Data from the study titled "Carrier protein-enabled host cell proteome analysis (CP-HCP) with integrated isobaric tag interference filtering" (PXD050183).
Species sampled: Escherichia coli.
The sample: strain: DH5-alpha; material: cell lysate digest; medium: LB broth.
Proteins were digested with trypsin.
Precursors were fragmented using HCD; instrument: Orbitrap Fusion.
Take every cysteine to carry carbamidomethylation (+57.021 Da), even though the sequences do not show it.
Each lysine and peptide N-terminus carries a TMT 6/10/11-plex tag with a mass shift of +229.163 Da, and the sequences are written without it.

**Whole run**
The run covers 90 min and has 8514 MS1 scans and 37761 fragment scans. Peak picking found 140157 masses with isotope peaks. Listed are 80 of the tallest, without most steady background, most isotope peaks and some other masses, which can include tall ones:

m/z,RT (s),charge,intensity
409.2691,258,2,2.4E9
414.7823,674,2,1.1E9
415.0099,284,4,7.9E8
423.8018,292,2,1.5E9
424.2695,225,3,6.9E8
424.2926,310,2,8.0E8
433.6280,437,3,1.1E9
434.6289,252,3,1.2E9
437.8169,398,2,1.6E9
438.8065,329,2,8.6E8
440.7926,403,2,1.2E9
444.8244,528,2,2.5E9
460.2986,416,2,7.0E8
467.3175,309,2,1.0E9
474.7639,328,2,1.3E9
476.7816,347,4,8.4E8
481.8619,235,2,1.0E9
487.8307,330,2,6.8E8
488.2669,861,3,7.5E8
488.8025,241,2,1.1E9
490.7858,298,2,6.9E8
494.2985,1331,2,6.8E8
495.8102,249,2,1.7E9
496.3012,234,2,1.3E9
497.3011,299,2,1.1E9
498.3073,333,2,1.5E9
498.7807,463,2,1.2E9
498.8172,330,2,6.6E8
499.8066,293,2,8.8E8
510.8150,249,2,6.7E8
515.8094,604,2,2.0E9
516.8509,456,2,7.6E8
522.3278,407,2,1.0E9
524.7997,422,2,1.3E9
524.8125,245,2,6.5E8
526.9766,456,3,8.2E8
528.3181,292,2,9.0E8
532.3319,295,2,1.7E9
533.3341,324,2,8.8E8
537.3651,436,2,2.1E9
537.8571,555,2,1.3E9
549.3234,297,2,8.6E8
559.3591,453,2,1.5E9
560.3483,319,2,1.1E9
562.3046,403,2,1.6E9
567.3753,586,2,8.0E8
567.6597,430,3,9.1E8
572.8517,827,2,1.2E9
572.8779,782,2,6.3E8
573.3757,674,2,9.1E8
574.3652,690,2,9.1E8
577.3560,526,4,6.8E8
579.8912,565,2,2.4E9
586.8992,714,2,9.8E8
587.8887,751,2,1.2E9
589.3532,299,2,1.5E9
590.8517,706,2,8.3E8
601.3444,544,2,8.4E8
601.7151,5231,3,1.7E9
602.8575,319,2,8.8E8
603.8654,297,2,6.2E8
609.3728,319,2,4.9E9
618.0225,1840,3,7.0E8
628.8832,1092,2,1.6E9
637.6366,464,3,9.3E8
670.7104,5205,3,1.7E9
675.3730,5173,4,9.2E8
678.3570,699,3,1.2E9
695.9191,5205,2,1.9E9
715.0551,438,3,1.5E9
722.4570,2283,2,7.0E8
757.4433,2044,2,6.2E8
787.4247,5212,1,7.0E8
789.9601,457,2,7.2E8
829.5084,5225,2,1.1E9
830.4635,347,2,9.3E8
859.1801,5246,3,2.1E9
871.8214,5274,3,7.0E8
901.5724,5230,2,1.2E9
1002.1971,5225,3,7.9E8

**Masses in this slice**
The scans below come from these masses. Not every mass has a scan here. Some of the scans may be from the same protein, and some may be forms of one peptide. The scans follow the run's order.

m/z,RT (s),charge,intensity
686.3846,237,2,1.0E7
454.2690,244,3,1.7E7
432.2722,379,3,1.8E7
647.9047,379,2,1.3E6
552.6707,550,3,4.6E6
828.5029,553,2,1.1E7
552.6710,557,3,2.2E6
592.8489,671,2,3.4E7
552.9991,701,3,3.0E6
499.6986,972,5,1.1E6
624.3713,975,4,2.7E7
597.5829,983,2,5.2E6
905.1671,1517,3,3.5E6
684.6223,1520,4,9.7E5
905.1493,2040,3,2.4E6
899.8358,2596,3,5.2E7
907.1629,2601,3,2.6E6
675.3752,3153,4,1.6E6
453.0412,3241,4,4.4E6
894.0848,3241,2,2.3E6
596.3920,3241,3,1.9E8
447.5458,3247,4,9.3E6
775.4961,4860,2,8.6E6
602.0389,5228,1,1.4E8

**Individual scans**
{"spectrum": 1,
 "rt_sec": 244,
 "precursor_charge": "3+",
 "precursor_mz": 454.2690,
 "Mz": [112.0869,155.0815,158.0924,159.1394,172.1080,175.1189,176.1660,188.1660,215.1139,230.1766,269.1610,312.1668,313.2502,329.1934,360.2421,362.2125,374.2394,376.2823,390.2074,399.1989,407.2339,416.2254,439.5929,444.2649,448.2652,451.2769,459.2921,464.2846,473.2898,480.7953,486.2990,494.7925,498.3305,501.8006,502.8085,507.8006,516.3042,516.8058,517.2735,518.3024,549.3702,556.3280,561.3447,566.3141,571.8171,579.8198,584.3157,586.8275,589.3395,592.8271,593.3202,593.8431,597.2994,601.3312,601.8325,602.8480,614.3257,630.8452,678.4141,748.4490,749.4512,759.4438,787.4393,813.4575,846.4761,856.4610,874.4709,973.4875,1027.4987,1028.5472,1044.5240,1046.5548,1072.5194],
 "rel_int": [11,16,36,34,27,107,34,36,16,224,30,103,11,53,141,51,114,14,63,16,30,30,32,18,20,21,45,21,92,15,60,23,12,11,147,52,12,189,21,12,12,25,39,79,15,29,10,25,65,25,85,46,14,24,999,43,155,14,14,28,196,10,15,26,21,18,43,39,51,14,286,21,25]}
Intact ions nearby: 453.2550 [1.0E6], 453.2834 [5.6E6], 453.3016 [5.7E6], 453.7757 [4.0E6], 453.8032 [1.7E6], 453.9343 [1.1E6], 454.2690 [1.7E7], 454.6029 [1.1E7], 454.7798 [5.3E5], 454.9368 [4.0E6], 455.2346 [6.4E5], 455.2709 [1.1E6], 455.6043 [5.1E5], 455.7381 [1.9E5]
Ranked matches:
1) CKPTSPGR	almost certain, 99%
Source protein: Large ribosomal subunit protein uL2 (rplB, P60424)
Explained peaks: 516.8058: b(5)^2+; 614.3257: y(6); 374.2394: b(2)^2+; 175.1189: y(1); 312.1668: y(3)-NH3; 473.2898: b(4)^2+; 390.2074: b(1); 486.2990: y(7)^2+; 329.1934: y(3); 507.8006: b(5)-H2O^2+; 362.2125: a(1); 593.8431: b(7)^2+; 158.0924: y(1)-NH3; 416.2254: y(4); 556.3280: b(6)-H2O^2+; 517.2735: y(5); 464.2846: b(4)-H2O^2+; 448.2652: prec-H2O^3+; 215.1139: y(2)-NH3; 399.1989: y(4)-NH3; 597.2994: y(6)-NH3; 112.0869: Imm-R-NH3

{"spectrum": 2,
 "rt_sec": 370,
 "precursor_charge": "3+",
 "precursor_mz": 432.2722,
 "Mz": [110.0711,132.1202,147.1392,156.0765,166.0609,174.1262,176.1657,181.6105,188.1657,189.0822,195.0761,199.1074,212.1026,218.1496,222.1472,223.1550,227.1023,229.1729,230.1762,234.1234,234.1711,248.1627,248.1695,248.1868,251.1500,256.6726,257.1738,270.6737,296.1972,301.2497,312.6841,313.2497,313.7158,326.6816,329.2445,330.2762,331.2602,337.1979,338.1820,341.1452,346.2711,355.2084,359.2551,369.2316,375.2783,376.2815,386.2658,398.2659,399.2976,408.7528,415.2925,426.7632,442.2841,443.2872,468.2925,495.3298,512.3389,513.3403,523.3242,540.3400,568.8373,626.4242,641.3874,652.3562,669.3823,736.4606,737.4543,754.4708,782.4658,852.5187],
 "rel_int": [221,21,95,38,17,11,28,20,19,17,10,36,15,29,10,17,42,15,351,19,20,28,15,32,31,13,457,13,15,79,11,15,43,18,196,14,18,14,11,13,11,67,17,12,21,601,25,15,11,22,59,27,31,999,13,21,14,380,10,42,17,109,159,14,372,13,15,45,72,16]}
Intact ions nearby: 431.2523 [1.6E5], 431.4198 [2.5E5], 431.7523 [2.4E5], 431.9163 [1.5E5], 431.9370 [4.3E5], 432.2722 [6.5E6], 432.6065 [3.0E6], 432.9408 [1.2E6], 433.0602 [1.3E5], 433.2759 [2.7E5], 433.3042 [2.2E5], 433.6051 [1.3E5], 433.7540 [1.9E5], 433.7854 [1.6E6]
Ranked matches:
1) VNPELHK	almost certain, 99%
Source protein: Large ribosomal subunit protein uL2 (rplB, P60424)
Explained peaks: 443.2872: b(2); 376.2815: y(1); 257.1738: y(2)^2+; 513.3403: y(2); 669.3823: b(4); 110.0711: Imm-H; 329.2445: b(1); 641.3874: a(4); 626.4242: y(3); 301.2497: a(1); 782.4658: b(5); 415.2925: a(2); 754.4708: a(5); 313.7158: y(3)^2+; 540.3400: b(3); 426.7632: y(5)^2+; 495.3298: y(2)-H2O; 359.2551: y(1)-NH3; 852.5187: y(5); 737.4543: y(4)-H2O; 512.3389: a(3); 652.3562: b(4)-NH3; 369.2316: y(4)-H2O^2+

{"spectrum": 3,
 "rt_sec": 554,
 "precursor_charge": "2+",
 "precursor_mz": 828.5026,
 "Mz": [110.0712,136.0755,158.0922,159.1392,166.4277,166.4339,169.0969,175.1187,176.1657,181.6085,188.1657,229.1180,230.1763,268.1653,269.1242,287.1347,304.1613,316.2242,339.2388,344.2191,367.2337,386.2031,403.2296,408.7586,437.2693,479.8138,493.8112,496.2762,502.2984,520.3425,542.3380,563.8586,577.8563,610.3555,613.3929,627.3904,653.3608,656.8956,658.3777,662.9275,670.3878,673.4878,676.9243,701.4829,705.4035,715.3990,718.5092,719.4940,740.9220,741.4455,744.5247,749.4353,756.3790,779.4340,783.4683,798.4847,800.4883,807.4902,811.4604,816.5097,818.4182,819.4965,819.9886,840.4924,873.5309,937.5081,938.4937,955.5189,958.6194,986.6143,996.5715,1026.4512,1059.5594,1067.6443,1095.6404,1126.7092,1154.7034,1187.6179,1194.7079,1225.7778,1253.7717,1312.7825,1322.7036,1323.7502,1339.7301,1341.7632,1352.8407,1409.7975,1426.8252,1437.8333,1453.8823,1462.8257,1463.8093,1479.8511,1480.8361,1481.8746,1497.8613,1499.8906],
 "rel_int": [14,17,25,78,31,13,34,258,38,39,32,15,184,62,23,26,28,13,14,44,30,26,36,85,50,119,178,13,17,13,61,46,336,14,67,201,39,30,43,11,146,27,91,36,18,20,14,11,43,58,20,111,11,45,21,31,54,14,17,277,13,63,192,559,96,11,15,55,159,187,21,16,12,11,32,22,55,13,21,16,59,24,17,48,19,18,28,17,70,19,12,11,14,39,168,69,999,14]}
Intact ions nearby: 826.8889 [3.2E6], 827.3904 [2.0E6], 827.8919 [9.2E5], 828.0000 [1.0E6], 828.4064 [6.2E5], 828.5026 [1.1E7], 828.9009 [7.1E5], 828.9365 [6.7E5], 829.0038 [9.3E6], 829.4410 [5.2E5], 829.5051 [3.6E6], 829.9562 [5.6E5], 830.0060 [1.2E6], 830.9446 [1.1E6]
Ranked matches:
1) NKDGIPAVVER	almost certain, 99%
Source protein: Large ribosomal subunit protein uL2 (rplB, P60424)
Explained peaks: 840.4924: y(8); 577.8563: b(7)^2+; 816.5097: b(3); 175.1187: y(1); 627.3904: b(8)^2+; 819.9886: prec-NH3^2+; 986.6143: b(5); 493.8112: b(5)^2+; 958.6194: a(5); 670.3878: y(6); 873.5309: b(4); 676.9243: b(9)^2+; 1481.8746: b(10); 819.4965: prec-H2O^2+; 268.1653: int. GIP; 542.3380: b(6)^2+; 1253.7717: b(8); 741.4455: b(10)^2+; 1154.7034: b(7); 955.5189: y(9); 344.2191: b(1); 653.3608: y(6)-NH3; 701.4829: b(2); 403.2296: y(3); 169.0969: int. PA; 798.4847: b(3)-H2O; 367.2337: int. PAVV; 656.8956: y(10)^2+; 1352.8407: b(9); 304.1613: y(2); 673.4878: a(2); 287.1347: y(2)-NH3; 386.2031: y(3)-NH3; 158.0922: y(1)-NH3; 1312.7825: y(10); 1126.7092: a(7); 783.4683: y(7); 502.2984: y(4); 1225.7778: a(8); 938.4937: y(9)-NH3; 229.1180: int. VE; 316.2242: a(1); 1453.8823: a(10); 937.5081: y(9)-H2O

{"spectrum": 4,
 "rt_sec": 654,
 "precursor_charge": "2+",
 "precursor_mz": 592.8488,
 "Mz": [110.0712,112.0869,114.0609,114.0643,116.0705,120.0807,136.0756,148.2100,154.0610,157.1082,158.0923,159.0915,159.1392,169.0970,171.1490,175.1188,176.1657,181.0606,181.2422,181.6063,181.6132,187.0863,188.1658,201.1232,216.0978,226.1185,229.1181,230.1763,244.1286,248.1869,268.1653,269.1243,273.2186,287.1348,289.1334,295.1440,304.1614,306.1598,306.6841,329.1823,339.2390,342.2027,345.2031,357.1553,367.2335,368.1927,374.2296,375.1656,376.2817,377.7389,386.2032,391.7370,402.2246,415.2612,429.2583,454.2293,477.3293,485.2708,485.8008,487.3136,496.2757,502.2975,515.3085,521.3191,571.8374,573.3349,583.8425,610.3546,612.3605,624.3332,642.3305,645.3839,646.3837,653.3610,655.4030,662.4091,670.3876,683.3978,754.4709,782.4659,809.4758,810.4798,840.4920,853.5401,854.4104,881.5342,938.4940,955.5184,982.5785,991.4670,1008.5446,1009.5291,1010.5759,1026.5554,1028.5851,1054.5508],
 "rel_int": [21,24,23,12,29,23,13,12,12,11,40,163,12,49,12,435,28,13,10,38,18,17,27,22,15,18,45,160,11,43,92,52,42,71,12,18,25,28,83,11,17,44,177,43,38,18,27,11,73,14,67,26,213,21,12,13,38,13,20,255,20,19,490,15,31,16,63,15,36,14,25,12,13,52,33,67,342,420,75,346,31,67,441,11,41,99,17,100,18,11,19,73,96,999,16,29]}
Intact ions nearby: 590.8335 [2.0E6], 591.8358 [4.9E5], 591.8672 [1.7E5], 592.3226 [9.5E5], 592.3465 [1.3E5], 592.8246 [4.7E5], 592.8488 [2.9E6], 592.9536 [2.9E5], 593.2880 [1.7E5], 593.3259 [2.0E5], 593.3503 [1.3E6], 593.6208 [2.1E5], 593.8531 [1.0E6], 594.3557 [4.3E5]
Compared with scan 3, the neutral mass is about 471.31 Da lighter. Shared peaks include that scan's y(1), y(2), y(4), y(6) and y(8). Moved by the same mass: that scan's b(3) to 345.2031 (b(1) here), b(4) to 402.2246 (b(2) here), b(5) to 515.3085 (b(3) here), b(7) to 683.3978 (b(5) here), b(8) to 782.4659 (b(6) here).
Ranked matches:
1) DGIPAVVER	almost certain, 99%
Source protein: Large ribosomal subunit protein uL2 (rplB, P60424)
Explained peaks: 515.3085: b(3); 840.4920: y(8); 175.1188: y(1); 683.3978: b(5); 782.4659: b(6); 670.3876: y(6); 487.3136: a(3); 402.2246: b(2); 345.2031: b(1); 881.5342: b(7); 1010.5759: b(8); 268.1653: int. GIP; 754.4709: a(6); 287.1348: y(2)-NH3; 386.2032: y(3)-NH3; 583.8425: prec-H2O^2+; 653.3610: y(6)-NH3; 169.0970: int. PA; 229.1181: int. VE; 158.0923: y(1)-NH3; 367.2335: int. PAVV; 612.3605: b(4); 655.4030: a(5); 374.2296: a(2); 304.1614: y(2); 112.0869: Imm-R-NH3; 201.1232: int. VE-CO; 496.2757: int. PAVVE; 502.2975: y(4); 982.5785: a(8); 573.3349: y(5); 485.2708: y(4)-NH3; 157.1082: y(1)-H2O; 853.5401: a(7)

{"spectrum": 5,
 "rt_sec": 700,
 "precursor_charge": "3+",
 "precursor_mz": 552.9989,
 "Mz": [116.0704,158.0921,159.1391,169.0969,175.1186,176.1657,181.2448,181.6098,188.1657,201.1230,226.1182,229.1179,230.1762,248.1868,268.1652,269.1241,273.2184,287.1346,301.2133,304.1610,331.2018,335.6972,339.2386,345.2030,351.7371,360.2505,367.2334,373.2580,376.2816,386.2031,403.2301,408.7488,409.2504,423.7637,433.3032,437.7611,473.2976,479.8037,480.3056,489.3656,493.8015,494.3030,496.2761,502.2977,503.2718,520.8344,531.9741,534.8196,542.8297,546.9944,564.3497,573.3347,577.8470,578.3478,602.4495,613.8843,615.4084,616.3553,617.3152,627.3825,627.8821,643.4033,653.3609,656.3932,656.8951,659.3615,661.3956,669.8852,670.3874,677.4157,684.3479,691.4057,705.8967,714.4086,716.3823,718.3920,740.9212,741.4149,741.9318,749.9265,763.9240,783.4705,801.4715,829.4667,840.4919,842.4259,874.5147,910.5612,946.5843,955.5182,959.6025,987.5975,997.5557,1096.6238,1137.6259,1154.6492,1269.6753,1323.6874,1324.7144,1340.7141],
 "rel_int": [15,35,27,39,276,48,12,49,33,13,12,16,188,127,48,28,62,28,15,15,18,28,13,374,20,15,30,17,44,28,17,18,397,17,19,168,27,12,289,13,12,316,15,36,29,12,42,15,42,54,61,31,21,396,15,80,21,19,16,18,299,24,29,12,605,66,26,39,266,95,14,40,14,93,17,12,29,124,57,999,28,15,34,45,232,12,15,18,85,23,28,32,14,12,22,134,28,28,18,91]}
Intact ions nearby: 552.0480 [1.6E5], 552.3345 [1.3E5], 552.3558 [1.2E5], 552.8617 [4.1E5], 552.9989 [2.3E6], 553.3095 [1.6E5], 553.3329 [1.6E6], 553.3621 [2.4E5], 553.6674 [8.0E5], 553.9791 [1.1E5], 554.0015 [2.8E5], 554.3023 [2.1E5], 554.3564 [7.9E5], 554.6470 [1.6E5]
Compared with scan 3, this peptide measures about 0.98 Da heavier. Shared peaks include scan 3's y(2), y(3), y(4), y(6), y(7), y(8), y(9) and y(10)^2+. Shifted by that mass, divided by the ion's charge: scan 3's b(1) to 345.2030, b(4) to 874.5147, b(5) to 987.5975, b(5)^2+ to 494.3030, b(6)^2+ to 542.8297.
Ranked matches:
1) N[Deamidated]KDGIPAVVER	almost certain, 99%
Source protein: Large ribosomal subunit protein uL2 (rplB, P60424)
Explained peaks: 656.8951: y(10)^2+; 409.2504: b(3)^2+; 578.3478: b(7)^2+; 345.2030: b(1); 494.3030: b(5)^2+; 627.8821: b(8)^2+; 175.1186: y(1); 670.3874: y(6); 840.4919: y(8); 437.7611: b(4)^2+; 677.4157: b(9)^2+; 741.9318: b(10)^2+; 546.9944: prec-H2O^3+; 268.1652: int. GIP; 542.8297: b(6)^2+; 169.0969: int. PA; 502.2977: y(4); 158.0921: y(1)-NH3; 987.5975: b(5); 573.3347: y(5); 367.2334: int. PAVV; 653.3609: y(6)-NH3; 335.6972: y(6)^2+; 386.2031: y(3)-NH3; 287.1346: y(2)-NH3; 959.6025: a(5); 643.4033: int. KDGI; 955.5182: y(9); 351.7371: b(2)^2+; 403.2301: y(3); 229.1179: int. VE; 496.2761: int. PAVVE; 874.5147: b(4); 304.1610: y(2); 783.4705: y(7); 201.1230: int. VE-CO

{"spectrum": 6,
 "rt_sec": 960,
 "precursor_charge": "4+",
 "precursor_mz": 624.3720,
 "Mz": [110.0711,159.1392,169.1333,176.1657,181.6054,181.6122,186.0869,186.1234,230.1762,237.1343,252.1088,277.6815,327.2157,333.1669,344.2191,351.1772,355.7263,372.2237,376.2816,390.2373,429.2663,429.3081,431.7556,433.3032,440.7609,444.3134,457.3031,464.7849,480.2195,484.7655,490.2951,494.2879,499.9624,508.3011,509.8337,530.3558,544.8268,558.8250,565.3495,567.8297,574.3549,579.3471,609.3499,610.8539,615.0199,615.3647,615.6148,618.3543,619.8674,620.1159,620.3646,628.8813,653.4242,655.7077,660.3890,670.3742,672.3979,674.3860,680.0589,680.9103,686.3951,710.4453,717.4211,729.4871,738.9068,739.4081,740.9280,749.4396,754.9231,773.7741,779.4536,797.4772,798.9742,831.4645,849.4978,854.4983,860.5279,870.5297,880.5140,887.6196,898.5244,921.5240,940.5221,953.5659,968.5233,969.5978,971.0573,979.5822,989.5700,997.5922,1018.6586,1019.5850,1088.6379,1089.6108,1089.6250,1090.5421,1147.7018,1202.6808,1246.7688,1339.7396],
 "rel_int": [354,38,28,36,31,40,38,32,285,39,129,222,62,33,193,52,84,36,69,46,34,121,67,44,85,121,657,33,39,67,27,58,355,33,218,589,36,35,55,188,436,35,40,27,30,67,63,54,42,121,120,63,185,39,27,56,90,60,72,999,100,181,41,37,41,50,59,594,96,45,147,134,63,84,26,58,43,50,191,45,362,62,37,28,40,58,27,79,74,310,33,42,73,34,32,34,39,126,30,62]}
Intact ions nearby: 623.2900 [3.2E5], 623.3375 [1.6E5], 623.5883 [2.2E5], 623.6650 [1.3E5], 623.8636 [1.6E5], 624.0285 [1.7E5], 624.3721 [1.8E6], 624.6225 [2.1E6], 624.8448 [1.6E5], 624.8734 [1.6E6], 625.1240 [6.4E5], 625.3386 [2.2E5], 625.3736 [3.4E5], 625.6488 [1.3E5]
Ranked matches:
1) NIPVGSTVHNVEMKPGK	almost certain, 99%
Source protein: Large ribosomal subunit protein uL2 (rplB, P60424)
Explained peaks: 680.9103: y(8)^2+; 457.3031: b(2); 749.4396: y(9)^2+; 530.3558: y(3); 574.3549: y(6)^2+; 898.5244: b(7); 499.9624: y(9)^3+; 110.0711: Imm-H; 997.5922: b(8); 509.8337: y(5)^2+; 344.2191: b(1); 880.5140: b(7)-H2O; 567.8297: b(9)^2+; 653.4242: b(4); 710.4453: b(5); 797.4772: b(6); 252.1088: int. HN; 444.3134: y(4)^2+; 429.3081: a(2); 620.1159: prec-NH3^4+; 620.3646: prec-NH3^4+ M+1; 672.3979: y(8)-NH3^2+; 979.5822: b(8)-H2O; 680.0589: y(15)^3+; 376.2816: y(1); 615.3647: y(7)-NH3^2+; 798.9742: y(10)^2+; 921.5240: y(13)^2+; 674.3860: b(11)^2+; 740.9280: y(9)-NH3^2+; 969.5978: a(8); 565.3495: y(6)-H2O^2+; 618.3543: int. EMK; 351.1772: int. VHN; 870.5297: a(7); 739.4081: b(12)^2+ M+1; 887.6196: y(4); 433.3032: y(2); 1019.5850: y(15)^2+; 619.8674: prec-H2O^4+; 738.9068: b(12)^2+; 717.4211: int. VEMK; 1147.7018: y(6); 655.7077: b(14)^3+; 237.1343: int. VH; 558.8250: b(9)-H2O^2+; 1018.6586: y(5); 1246.7688: y(7); 971.0573: y(14)^2+; 849.4978: y(11)^2+

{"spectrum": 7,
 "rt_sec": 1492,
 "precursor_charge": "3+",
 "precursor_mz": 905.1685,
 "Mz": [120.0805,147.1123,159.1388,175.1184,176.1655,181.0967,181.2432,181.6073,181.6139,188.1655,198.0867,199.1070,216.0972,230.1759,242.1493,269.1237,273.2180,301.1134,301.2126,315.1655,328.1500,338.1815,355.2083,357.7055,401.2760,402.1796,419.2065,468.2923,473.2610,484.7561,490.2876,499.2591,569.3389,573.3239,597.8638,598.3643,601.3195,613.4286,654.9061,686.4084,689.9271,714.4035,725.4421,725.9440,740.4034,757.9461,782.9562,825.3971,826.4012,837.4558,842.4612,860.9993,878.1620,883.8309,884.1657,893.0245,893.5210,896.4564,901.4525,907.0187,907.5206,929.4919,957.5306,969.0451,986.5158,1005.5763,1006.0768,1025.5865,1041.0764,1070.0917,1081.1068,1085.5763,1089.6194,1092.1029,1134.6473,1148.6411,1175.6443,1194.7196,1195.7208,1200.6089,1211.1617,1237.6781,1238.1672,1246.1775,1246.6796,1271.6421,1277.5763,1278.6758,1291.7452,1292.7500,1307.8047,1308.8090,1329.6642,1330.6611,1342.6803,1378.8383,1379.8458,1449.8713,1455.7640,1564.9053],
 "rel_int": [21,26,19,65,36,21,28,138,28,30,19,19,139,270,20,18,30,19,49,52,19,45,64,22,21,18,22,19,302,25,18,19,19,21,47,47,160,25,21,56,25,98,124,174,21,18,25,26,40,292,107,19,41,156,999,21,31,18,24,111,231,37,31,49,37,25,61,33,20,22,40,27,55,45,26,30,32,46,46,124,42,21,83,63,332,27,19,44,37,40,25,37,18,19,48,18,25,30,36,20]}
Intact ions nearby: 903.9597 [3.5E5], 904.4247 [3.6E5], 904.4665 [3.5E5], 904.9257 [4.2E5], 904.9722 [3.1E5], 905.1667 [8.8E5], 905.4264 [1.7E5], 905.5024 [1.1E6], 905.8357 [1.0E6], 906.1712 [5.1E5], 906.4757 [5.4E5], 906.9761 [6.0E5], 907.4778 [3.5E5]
Ranked matches:
1) AGDQIQSGVDAAIKPGNTLPM[Oxidation]R	almost certain, 99%
Source protein: Large ribosomal subunit protein uL2 (rplB, P60424)
Explained peaks: 473.2610: b(3); 837.4558: y(8)-CH4SO; 907.5206: b(14)^2+ M+1; 601.3195: b(4); 883.8309: prec-CH4SO^3+; 1200.6089: b(10); 907.0187: b(14)^2+; 842.4612: b(6); 714.4035: b(5); 175.1184: y(1); 355.2083: y(3)-CH4SO; 686.4084: y(10)^2+; 301.2126: b(1); 1342.6803: b(12); 1195.7208: y(9)-CH4SO M+1; 1194.7196: y(9)-CH4SO; 986.5158: b(8); 929.4919: b(7); 1308.8090: y(10)-CH4SO M+1; 1455.7640: b(13); 1449.8713: y(12)-CH4SO; 1085.5763: b(9); 1271.6421: b(11); 1307.8047: y(10)-CH4SO; 613.4286: int. AAIK; 1379.8458: y(11)-CH4SO M+1; 901.4525: y(8); 419.2065: y(3); 573.3239: a(4); 740.4034: y(7)-CH4SO; 1564.9053: y(13)-CH4SO; 1041.0764: b(17)^2+; 468.2923: y(4)-CH4SO; 301.1134: int. GDQ; 569.3389: y(5)-CH4SO; 1378.8383: y(11)-CH4SO; 269.1237: int. PGN; 402.1796: y(3)-NH3

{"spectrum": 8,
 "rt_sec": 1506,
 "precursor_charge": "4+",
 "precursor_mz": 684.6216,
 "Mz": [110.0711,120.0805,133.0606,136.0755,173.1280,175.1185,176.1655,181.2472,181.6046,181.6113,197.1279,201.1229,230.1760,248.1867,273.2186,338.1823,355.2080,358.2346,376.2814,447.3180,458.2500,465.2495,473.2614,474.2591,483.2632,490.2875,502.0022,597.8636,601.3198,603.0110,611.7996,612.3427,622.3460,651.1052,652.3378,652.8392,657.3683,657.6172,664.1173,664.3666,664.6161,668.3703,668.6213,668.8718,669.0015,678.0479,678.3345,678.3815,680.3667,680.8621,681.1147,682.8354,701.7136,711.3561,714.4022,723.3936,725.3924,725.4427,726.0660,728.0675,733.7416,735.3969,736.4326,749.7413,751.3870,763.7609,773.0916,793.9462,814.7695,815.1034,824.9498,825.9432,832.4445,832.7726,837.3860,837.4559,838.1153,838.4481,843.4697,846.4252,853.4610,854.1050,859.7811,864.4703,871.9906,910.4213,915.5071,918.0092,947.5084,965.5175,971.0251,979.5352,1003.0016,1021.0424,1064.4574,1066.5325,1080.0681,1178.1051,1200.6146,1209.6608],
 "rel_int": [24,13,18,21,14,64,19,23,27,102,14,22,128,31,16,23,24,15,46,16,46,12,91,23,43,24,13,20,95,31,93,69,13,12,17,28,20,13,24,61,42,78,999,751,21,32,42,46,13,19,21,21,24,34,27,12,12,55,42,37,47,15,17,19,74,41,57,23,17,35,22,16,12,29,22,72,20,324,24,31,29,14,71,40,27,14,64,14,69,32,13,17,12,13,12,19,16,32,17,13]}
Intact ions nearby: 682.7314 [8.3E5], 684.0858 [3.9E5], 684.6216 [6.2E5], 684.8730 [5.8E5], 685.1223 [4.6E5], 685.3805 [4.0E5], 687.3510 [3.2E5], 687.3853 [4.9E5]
Ranked matches:
1) AGDQIQSGVDAAIKPGNTLPM[Oxidation]R with a sodium ion in place of a proton (+21.982 Da); the site is not settled	about even, 40%
Source protein: Large ribosomal subunit protein uL2 (rplB, P60424), if the peptide is right
Explained peaks: 668.6213: prec-CH4SO^4+; 668.8718: prec-CH4SO^4+ M+1; 601.3198: b(4); 473.2614: b(3); 837.4559: y(8)-CH4SO; 947.5084: y(16)^2+; 915.5071: y(16)-CH4SO^2+; 175.1185: y(1); 714.4022: b(5); 355.2080: y(3)-CH4SO; 793.9462: y(13)-CH4SO^2+; 825.9432: y(13)^2+; 358.2346: b(2); 918.0092: b(14)^2+; 680.3667: prec-NH3^4+; 1003.0016: y(17)-NH3^2+

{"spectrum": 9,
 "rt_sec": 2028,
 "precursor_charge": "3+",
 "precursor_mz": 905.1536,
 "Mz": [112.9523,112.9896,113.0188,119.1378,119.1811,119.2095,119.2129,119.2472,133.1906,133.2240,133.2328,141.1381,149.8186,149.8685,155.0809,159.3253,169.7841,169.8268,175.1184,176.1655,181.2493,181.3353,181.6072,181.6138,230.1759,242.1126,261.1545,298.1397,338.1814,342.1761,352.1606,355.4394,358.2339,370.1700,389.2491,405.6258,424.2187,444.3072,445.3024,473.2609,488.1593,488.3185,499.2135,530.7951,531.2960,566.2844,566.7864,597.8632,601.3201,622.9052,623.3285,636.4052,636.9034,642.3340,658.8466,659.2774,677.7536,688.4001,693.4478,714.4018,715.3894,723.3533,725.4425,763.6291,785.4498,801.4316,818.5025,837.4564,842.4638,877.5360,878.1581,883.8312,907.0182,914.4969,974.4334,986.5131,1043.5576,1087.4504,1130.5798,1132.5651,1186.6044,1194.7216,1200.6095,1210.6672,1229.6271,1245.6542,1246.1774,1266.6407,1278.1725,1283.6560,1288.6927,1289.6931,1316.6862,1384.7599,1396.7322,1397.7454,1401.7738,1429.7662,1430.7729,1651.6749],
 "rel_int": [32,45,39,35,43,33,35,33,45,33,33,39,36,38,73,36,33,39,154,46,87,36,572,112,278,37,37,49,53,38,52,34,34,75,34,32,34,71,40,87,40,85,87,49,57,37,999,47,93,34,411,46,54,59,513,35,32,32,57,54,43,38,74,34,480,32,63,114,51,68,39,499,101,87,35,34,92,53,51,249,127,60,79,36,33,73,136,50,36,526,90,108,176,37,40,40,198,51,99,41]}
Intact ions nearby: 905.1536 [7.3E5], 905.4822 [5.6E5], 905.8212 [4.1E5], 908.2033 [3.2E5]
The same precursor as scan 7, but 9 min later. Shared peaks include scan 7's b(3), b(4), b(5), b(6), b(8), b(10), b(14)^2+ and y(1).
Ranked matches:
1) AGDQIQSGVDAAIKPGNTLPM[Oxidation]R	highly likely, 85%
Source protein: Large ribosomal subunit protein uL2 (rplB, P60424)
Explained peaks: 883.8312: prec-CH4SO^3+; 175.1184: y(1); 837.4564: y(8)-CH4SO; 907.0182: b(14)^2+; 601.3201: b(4); 473.2609: b(3); 1200.6095: b(10); 1194.7216: y(9)-CH4SO; 714.4018: b(5); 842.4638: b(6); 986.5131: b(8); 358.2339: b(2)

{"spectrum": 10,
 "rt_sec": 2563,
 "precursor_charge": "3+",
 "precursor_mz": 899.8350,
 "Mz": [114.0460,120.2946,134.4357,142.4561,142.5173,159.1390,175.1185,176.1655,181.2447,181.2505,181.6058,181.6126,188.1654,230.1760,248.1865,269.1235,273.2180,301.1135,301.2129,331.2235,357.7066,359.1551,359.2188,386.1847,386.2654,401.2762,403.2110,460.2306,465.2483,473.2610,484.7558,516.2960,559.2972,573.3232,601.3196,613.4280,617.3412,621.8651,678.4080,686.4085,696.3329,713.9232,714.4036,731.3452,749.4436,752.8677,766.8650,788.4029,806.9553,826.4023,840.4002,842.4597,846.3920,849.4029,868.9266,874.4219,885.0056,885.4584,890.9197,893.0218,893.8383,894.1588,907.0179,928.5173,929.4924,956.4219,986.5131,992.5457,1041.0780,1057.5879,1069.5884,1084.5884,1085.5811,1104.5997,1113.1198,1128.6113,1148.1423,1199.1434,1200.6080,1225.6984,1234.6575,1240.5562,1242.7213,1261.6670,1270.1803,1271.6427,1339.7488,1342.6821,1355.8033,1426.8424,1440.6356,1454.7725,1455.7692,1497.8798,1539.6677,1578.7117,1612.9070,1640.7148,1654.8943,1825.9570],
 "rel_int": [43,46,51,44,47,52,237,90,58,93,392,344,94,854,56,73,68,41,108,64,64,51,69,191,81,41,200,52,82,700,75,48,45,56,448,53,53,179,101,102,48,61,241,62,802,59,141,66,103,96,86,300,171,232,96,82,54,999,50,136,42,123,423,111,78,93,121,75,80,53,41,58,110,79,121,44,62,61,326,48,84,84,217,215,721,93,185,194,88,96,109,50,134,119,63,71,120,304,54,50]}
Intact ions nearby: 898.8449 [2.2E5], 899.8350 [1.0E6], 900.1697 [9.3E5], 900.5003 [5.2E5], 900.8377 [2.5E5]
Compared with scan 9, the neutral mass is about 15.96 Da lighter. Shared peaks include that scan's b(3), b(4), b(5), b(6), b(8), b(10), b(14)^2+ and y(1).
Ranked matches:
1) AGDQIQSGVDAAIKPGNTLPMR	almost certain, 99%
Source protein: Large ribosomal subunit protein uL2 (rplB, P60424)
Explained peaks: 885.4584: y(8); 749.4436: y(12)^2+; 473.2610: b(3); 601.3196: b(4); 907.0179: b(14)^2+; 1200.6080: b(10); 842.4597: b(6); 714.4036: b(5); 175.1185: y(1); 1242.7213: y(9); 403.2110: y(3); 1342.6821: b(12); 386.1847: y(3)-NH3; 621.8651: y(9)^2+; 1455.7692: b(13); 894.1588: prec-NH3^3+; 986.5131: b(8); 1113.1198: y(19)^2+; 1612.9070: y(13); 1497.8798: y(12); 928.5173: y(16)^2+; 1085.5811: b(9); 806.9553: y(13)^2+; 686.4085: a(5); 678.4080: y(10)^2+; 1426.8424: y(11); 1271.6427: b(11); 1355.8033: y(10); 1041.0780: b(17)^2+; 1104.5997: y(19)-NH3^2+; 929.4924: b(7); 992.5457: y(17)^2+; 269.1235: int. PGN; 788.4029: y(7); 1148.1423: b(19)^2+; 1199.1434: y(21)^2+; 713.9232: y(11)^2+; 573.3232: a(4); 885.0056: y(15)^2+; 1057.5879: a(9); 617.3412: y(5); 613.4280: int. AAIK; 359.1551: int. SGVD; 516.2960: y(4); 1225.6984: y(9)-NH3; 893.8383: prec-H2O^3+; 301.1135: int. GDQ

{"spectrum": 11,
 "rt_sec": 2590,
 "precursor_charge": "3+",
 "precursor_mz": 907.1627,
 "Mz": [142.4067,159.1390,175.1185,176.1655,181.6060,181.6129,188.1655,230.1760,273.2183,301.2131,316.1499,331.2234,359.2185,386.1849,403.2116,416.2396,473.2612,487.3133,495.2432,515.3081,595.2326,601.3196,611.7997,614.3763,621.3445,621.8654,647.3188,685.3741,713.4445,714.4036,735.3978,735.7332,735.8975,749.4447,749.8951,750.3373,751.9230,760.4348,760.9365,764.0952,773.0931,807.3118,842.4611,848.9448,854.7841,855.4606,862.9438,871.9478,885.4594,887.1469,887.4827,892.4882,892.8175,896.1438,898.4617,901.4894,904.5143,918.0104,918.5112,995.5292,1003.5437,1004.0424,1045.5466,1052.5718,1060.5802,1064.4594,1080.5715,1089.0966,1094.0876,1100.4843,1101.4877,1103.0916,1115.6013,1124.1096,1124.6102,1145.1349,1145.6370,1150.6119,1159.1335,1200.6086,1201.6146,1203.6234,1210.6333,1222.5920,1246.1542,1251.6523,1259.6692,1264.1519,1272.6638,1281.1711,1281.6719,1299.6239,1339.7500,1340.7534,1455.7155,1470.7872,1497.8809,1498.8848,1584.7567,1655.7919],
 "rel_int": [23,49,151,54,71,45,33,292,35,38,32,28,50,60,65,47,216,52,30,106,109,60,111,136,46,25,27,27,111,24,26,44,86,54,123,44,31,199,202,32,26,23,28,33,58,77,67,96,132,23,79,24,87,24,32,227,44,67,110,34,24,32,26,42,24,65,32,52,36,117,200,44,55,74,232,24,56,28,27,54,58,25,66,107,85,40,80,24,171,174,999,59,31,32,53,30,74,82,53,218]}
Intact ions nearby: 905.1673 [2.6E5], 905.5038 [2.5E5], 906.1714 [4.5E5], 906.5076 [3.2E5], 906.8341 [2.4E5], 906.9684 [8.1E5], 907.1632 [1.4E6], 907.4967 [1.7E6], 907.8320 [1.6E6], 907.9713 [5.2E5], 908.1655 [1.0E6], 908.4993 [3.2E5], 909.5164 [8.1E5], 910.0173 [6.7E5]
Ranked matches:
1) AGDQIQSGVDAAIKPGNTLPMR with a sodium ion in place of a proton (+21.982 Da); the site is not settled	about even, 40%
Source protein: Large ribosomal subunit protein uL2 (rplB, P60424), if the peptide is right
Explained peaks: 901.4894: prec-NH3^3+; 473.2612: b(3); 175.1185: y(1); 885.4594: y(8); 918.5112: b(14)^2+ M+1; 1222.5920: b(10); 1498.8848: y(12) M+1; 887.4827: y(15)-NH3^2+; 1497.8809: y(12); 1124.1096: y(19)^2+; 918.0104: b(14)^2+; 403.2116: y(3); 386.1849: y(3)-NH3; 601.3196: b(4); 1201.6146: y(21)-NH3^2+; 1115.6013: y(19)-NH3^2+; 749.4447: y(12)^2+; 301.2131: b(1); 1094.0876: b(18)-NH3^2+; 1004.0424: y(17)^2+ M+1; 1150.6119: b(19)-NH3^2+; 842.4611: b(6); 1159.1335: b(19)^2+; 621.8654: y(9)^2+; 714.4036: b(5); 1003.5437: y(17)^2+

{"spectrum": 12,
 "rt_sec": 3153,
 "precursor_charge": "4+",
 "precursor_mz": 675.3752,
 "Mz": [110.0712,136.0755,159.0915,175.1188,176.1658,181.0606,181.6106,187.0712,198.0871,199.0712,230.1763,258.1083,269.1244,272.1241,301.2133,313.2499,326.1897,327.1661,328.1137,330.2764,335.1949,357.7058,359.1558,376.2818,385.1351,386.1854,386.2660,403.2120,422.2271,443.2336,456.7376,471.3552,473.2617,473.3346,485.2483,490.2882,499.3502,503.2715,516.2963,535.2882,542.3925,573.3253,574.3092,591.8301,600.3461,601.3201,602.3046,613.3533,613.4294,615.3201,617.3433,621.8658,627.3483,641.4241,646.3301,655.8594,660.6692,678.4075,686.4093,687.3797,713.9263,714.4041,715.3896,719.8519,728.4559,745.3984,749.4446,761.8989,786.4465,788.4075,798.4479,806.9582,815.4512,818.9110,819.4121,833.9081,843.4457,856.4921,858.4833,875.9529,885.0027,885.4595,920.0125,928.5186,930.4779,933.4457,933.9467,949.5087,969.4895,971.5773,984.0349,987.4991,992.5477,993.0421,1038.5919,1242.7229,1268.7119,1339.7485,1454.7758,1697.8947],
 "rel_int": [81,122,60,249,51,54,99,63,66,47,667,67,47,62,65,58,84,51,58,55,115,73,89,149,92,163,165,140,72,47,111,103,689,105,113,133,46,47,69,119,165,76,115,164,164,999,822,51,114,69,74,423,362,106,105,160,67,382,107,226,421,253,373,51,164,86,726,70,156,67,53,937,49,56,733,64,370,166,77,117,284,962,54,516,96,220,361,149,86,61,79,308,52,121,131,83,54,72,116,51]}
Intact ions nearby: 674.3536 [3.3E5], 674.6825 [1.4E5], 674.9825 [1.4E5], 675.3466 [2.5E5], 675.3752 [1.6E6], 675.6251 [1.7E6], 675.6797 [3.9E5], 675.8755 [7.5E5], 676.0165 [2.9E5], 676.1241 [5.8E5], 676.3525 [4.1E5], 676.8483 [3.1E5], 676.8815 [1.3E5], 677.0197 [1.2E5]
Relative to scan 10, the neutral mass is about 0.99 Da heavier. The peaks in common include scan 10's y(9), y(9)^2+, y(10)^2+, y(11)^2+, y(12)^2+, y(13)^2+, y(15)^2+ and y(16)^2+. Moved by the same mass, divided by the ion's charge: that scan's b(6) to 843.4457, b(7) to 930.4779, b(8) to 987.4991, y(17)^2+ to 993.0421.
Ranked matches:
1) AGDQIQ[Deamidated]SGVDAAIKPGNTLPMR	more likely than not, 80%
2) AGDQ[Deamidated]IQSGVDAAIKPGNTLPMR	less likely, 15%
Source protein: Large ribosomal subunit protein uL2 (rplB, P60424)
Explained peaks for the first candidate: 601.3201: b(4); 885.4595: y(8); 806.9582: y(13)^2+; 749.4446: y(12)^2+; 473.2617: b(3); 928.5186: y(16)^2+; 621.8658: y(9)^2+; 713.9263: y(11)^2+; 678.4075: y(10)^2+; 843.4457: b(6); 987.4991: b(8); 885.0027: y(15)^2+; 714.4041: b(5); 175.1188: y(1); 856.4921: y(14)^2+; 386.1854: y(3)-NH3; 403.2120: y(3); 993.0421: y(17)^2+; 613.4294: int. AAIK; 686.4093: a(5); 930.4779: b(7); 359.1558: int. SGVD; 969.4895: b(8)-H2O; 1242.7229: y(9); 984.0349: y(17)-H2O^2+; 573.3253: a(4); 617.3433: y(5); 516.2963: y(4); 258.1083: int. DAA; 788.4075: y(7); 301.2133: b(1); 187.0712: int. DA; 272.1241: int. GVD; 920.0125: y(16)-NH3^2+; 798.4479: y(13)-NH3^2+; 613.3533: y(9)-NH3^2+; 815.4512: a(6); 269.1244: int. PGN; 443.2336: y(8)^2+

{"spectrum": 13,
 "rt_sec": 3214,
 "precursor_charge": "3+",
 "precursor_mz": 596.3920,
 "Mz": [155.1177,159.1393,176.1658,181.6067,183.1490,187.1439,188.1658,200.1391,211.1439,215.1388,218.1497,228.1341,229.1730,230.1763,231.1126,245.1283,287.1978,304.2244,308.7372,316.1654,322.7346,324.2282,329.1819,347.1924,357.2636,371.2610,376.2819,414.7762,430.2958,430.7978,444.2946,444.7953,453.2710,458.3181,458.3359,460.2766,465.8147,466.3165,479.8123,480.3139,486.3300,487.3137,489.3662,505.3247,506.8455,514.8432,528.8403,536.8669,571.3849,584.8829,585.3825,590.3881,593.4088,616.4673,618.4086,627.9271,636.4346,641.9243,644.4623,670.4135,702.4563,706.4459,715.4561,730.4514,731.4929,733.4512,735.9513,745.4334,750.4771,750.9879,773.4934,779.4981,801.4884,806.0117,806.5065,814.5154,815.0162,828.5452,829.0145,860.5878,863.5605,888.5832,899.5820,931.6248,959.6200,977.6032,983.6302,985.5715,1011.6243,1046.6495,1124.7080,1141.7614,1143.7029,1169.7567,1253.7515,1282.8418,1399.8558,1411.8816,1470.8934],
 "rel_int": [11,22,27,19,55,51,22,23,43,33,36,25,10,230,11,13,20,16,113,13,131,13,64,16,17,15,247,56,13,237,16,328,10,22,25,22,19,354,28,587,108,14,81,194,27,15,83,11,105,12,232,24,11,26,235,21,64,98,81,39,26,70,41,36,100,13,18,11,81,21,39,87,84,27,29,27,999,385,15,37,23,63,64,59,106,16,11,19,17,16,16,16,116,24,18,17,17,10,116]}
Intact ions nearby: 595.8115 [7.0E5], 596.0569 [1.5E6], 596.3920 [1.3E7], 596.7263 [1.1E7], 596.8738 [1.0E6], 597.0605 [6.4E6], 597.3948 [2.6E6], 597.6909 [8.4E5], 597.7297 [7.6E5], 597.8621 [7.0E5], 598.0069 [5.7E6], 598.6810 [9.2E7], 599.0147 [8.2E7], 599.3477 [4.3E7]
Ranked matches:
1) GKPFAPLLEK	almost certain, 99%
Source protein: Large ribosomal subunit protein uL2 (rplB, P60424)
Explained peaks: 480.3139: b(5)^2+; 828.5452: y(5); 444.7953: b(4)^2+; 376.2819: y(1); 618.4086: y(3); 585.3825: b(7)^2+; 505.3247: y(2); 322.7346: b(2)^2+; 1143.7029: y(8); 959.6200: b(5); 731.4929: y(4); 641.9243: b(8)^2+; 528.8403: b(6)^2+; 644.4623: b(2); 706.4459: b(9)^2+; 899.5820: y(6); 888.5832: b(4); 931.6248: a(5); 414.7762: y(5)^2+; 860.5878: a(4); 616.4673: a(2); 1169.7567: b(7); 590.3881: prec-H2O^3+; 750.9879: y(9)^2+; 287.1978: b(1); 1282.8418: b(8); 1046.6495: y(7); 1141.7614: a(7); 371.2610: b(3)^2+; 487.3137: y(2)-H2O; 1411.8816: b(9)

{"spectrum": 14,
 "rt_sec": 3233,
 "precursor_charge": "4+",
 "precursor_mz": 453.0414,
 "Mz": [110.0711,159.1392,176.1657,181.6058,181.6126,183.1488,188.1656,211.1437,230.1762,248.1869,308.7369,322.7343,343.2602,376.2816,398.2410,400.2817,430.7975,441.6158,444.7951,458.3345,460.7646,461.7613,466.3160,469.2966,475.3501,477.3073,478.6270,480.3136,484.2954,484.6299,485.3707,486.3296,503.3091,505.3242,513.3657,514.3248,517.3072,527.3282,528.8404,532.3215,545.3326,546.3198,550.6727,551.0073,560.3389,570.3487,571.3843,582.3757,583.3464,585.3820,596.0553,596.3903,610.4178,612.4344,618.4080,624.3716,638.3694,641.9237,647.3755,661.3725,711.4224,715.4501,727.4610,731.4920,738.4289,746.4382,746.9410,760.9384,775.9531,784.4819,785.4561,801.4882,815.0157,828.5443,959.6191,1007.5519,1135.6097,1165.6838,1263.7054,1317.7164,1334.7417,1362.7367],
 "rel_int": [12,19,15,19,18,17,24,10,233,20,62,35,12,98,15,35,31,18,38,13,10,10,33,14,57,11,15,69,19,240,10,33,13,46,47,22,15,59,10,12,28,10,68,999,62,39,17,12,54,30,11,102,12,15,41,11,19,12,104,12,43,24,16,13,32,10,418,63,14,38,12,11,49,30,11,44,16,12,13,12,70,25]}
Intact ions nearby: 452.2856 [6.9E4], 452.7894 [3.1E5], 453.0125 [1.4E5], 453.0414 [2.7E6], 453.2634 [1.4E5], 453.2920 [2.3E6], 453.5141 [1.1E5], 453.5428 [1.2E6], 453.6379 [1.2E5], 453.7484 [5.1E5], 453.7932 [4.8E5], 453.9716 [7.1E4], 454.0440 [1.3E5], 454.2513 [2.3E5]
Ranked matches:
1) GKPFAPLLEK with a sodium ion in place of a proton (+21.982 Da) (unlocalised)	about even, 40%
Source protein: Large ribosomal subunit protein uL2 (rplB, P60424), if the peptide is right
Explained peaks: 376.2816: y(1); 480.3136: b(5)^2+; 583.3464: y(8)^2+; 444.7951: b(4)^2+; 322.7343: b(2)^2+; 585.3820: b(7)^2+; 641.9237: b(8)^2+; 1165.6838: y(8); 959.6191: b(5); 528.8404: b(6)^2+

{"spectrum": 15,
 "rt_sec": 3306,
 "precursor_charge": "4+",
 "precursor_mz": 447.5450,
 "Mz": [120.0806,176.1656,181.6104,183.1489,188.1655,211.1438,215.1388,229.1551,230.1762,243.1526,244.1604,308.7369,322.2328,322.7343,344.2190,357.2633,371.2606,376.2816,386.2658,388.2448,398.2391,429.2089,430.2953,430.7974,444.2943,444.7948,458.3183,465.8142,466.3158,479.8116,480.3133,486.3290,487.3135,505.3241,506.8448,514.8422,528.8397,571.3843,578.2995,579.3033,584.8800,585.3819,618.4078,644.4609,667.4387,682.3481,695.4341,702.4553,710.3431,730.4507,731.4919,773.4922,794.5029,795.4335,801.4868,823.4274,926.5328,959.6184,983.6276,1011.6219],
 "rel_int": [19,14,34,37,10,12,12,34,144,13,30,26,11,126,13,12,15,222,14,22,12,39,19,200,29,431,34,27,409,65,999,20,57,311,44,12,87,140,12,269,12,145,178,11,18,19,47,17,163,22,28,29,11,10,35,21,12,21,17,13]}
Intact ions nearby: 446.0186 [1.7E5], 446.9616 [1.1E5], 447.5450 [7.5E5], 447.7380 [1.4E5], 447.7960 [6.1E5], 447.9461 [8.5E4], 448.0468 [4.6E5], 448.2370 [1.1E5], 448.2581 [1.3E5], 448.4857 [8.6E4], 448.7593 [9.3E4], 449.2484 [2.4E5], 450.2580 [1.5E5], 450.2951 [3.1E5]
The same neutral mass as scan 13, at another charge, but 2 min later. Recurring here: scan 13's b(5), b(5)^2+, b(6)^2+, b(7)^2+, y(1), y(2), y(3) and y(4).
Ranked matches:
1) GKPFAPLLEK	almost certain, 99%
Source protein: Large ribosomal subunit protein uL2 (rplB, P60424)
Explained peaks: 480.3133: b(5)^2+; 444.7948: b(4)^2+; 505.3241: y(2); 376.2816: y(1); 618.4078: y(3); 585.3819: b(7)^2+; 322.7343: b(2)^2+; 528.8397: b(6)^2+; 487.3135: y(2)-H2O; 244.1604: y(2)-H2O^2+; 731.4919: y(4); 959.6184: b(5); 120.0806: Imm-F; 371.2606: b(3)^2+; 644.4609: b(2)

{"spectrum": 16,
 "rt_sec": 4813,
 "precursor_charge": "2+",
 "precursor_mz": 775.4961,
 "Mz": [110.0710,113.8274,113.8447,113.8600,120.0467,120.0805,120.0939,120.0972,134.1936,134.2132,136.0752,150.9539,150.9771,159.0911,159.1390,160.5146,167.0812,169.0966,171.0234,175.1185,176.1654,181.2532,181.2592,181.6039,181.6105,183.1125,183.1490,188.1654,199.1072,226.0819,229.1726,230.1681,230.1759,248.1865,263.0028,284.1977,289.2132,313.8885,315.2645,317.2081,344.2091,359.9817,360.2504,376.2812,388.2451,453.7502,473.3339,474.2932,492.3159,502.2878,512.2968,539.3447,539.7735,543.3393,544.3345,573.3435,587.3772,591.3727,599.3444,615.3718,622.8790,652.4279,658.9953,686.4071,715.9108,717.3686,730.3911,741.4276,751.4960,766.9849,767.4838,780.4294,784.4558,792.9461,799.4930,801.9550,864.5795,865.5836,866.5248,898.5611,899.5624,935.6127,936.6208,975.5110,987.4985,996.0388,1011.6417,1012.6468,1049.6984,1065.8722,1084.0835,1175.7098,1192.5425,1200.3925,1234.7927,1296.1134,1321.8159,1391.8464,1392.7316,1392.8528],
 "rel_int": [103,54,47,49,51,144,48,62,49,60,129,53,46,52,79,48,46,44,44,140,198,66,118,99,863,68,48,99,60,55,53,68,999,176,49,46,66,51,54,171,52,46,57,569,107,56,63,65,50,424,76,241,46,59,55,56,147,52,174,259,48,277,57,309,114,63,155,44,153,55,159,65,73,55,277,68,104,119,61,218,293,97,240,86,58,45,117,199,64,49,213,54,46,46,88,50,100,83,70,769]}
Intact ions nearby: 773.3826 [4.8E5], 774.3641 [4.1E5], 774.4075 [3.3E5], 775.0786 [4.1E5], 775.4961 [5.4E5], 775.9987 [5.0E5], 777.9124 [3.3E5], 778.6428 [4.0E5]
Ranked matches:
1) SANIALVLYK	almost certain, 99%
Source protein: Large ribosomal subunit protein uL2 (rplB, P60424)
Explained peaks: 376.2812: y(1); 502.2878: b(3); 686.4071: b(5); 652.4279: y(3); 799.4930: b(6); 615.3718: b(4); 539.3447: y(2); 898.5611: b(7); 317.2081: b(1); 751.4960: y(4); 587.3772: a(4); 136.0752: Imm-Y; 1011.6417: b(8); 388.2451: b(2); 864.5795: y(5); 935.6127: y(6); 289.2132: a(1); 474.2932: a(3); 360.2504: a(2); 766.9849: prec-NH3^2+; 284.1977: int. ALV

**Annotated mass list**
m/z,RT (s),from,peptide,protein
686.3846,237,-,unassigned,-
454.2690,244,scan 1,CKPTSPGR,rplB
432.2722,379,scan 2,VNPELHK,rplB
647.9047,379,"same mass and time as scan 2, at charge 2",VNPELHK,rplB
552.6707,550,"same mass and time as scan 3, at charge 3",NKDGIPAVVER,rplB
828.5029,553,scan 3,NKDGIPAVVER,rplB
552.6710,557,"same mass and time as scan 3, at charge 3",NKDGIPAVVER,rplB
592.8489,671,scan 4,DGIPAVVER,rplB
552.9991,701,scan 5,N[Deamidated]KDGIPAVVER,rplB
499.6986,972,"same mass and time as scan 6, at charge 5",NIPVGSTVHNVEMKPGK,rplB
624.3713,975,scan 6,NIPVGSTVHNVEMKPGK,rplB
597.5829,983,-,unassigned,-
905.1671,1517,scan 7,AGDQIQSGVDAAIKPGNTLPM[Oxidation]R,rplB
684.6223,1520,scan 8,AGDQIQSGVDAAIKPGNTLPM[Oxidation]R with a sodium ion in place of a proton (+21.982 Da); the site is not settled (only a guess),"rplB, if the peptide is right"
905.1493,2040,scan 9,AGDQIQSGVDAAIKPGNTLPM[Oxidation]R,rplB
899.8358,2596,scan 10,AGDQIQSGVDAAIKPGNTLPMR,rplB
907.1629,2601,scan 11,AGDQIQSGVDAAIKPGNTLPMR with a sodium ion in place of a proton (+21.982 Da) (unlocalised) (only a guess),"rplB, if the peptide is right"
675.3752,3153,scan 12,AGDQIQ[Deamidated]SGVDAAIKPGNTLPMR (site uncertain),rplB
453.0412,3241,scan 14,"GKPFAPLLEK and a sodium ion in place of a proton (+21.982 Da), position not fixed by the fragments (only a guess)","rplB, if the peptide is right"
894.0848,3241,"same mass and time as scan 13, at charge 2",GKPFAPLLEK,rplB
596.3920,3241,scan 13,GKPFAPLLEK,rplB
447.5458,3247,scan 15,GKPFAPLLEK,rplB
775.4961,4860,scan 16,SANIALVLYK,rplB
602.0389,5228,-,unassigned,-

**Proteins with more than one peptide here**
- Scans 1, 2, 3, 4, 5, 6, 7, 9, 10, 12, 13, 15 and 16: 8 peptides of Large ribosomal subunit protein uL2 (rplB, P60424). These scans cover residues 6-13, 20-36, 70-80, 88-97 and 112-150 of its 273 residues. Scans 8, 11 and 14 may belong here too.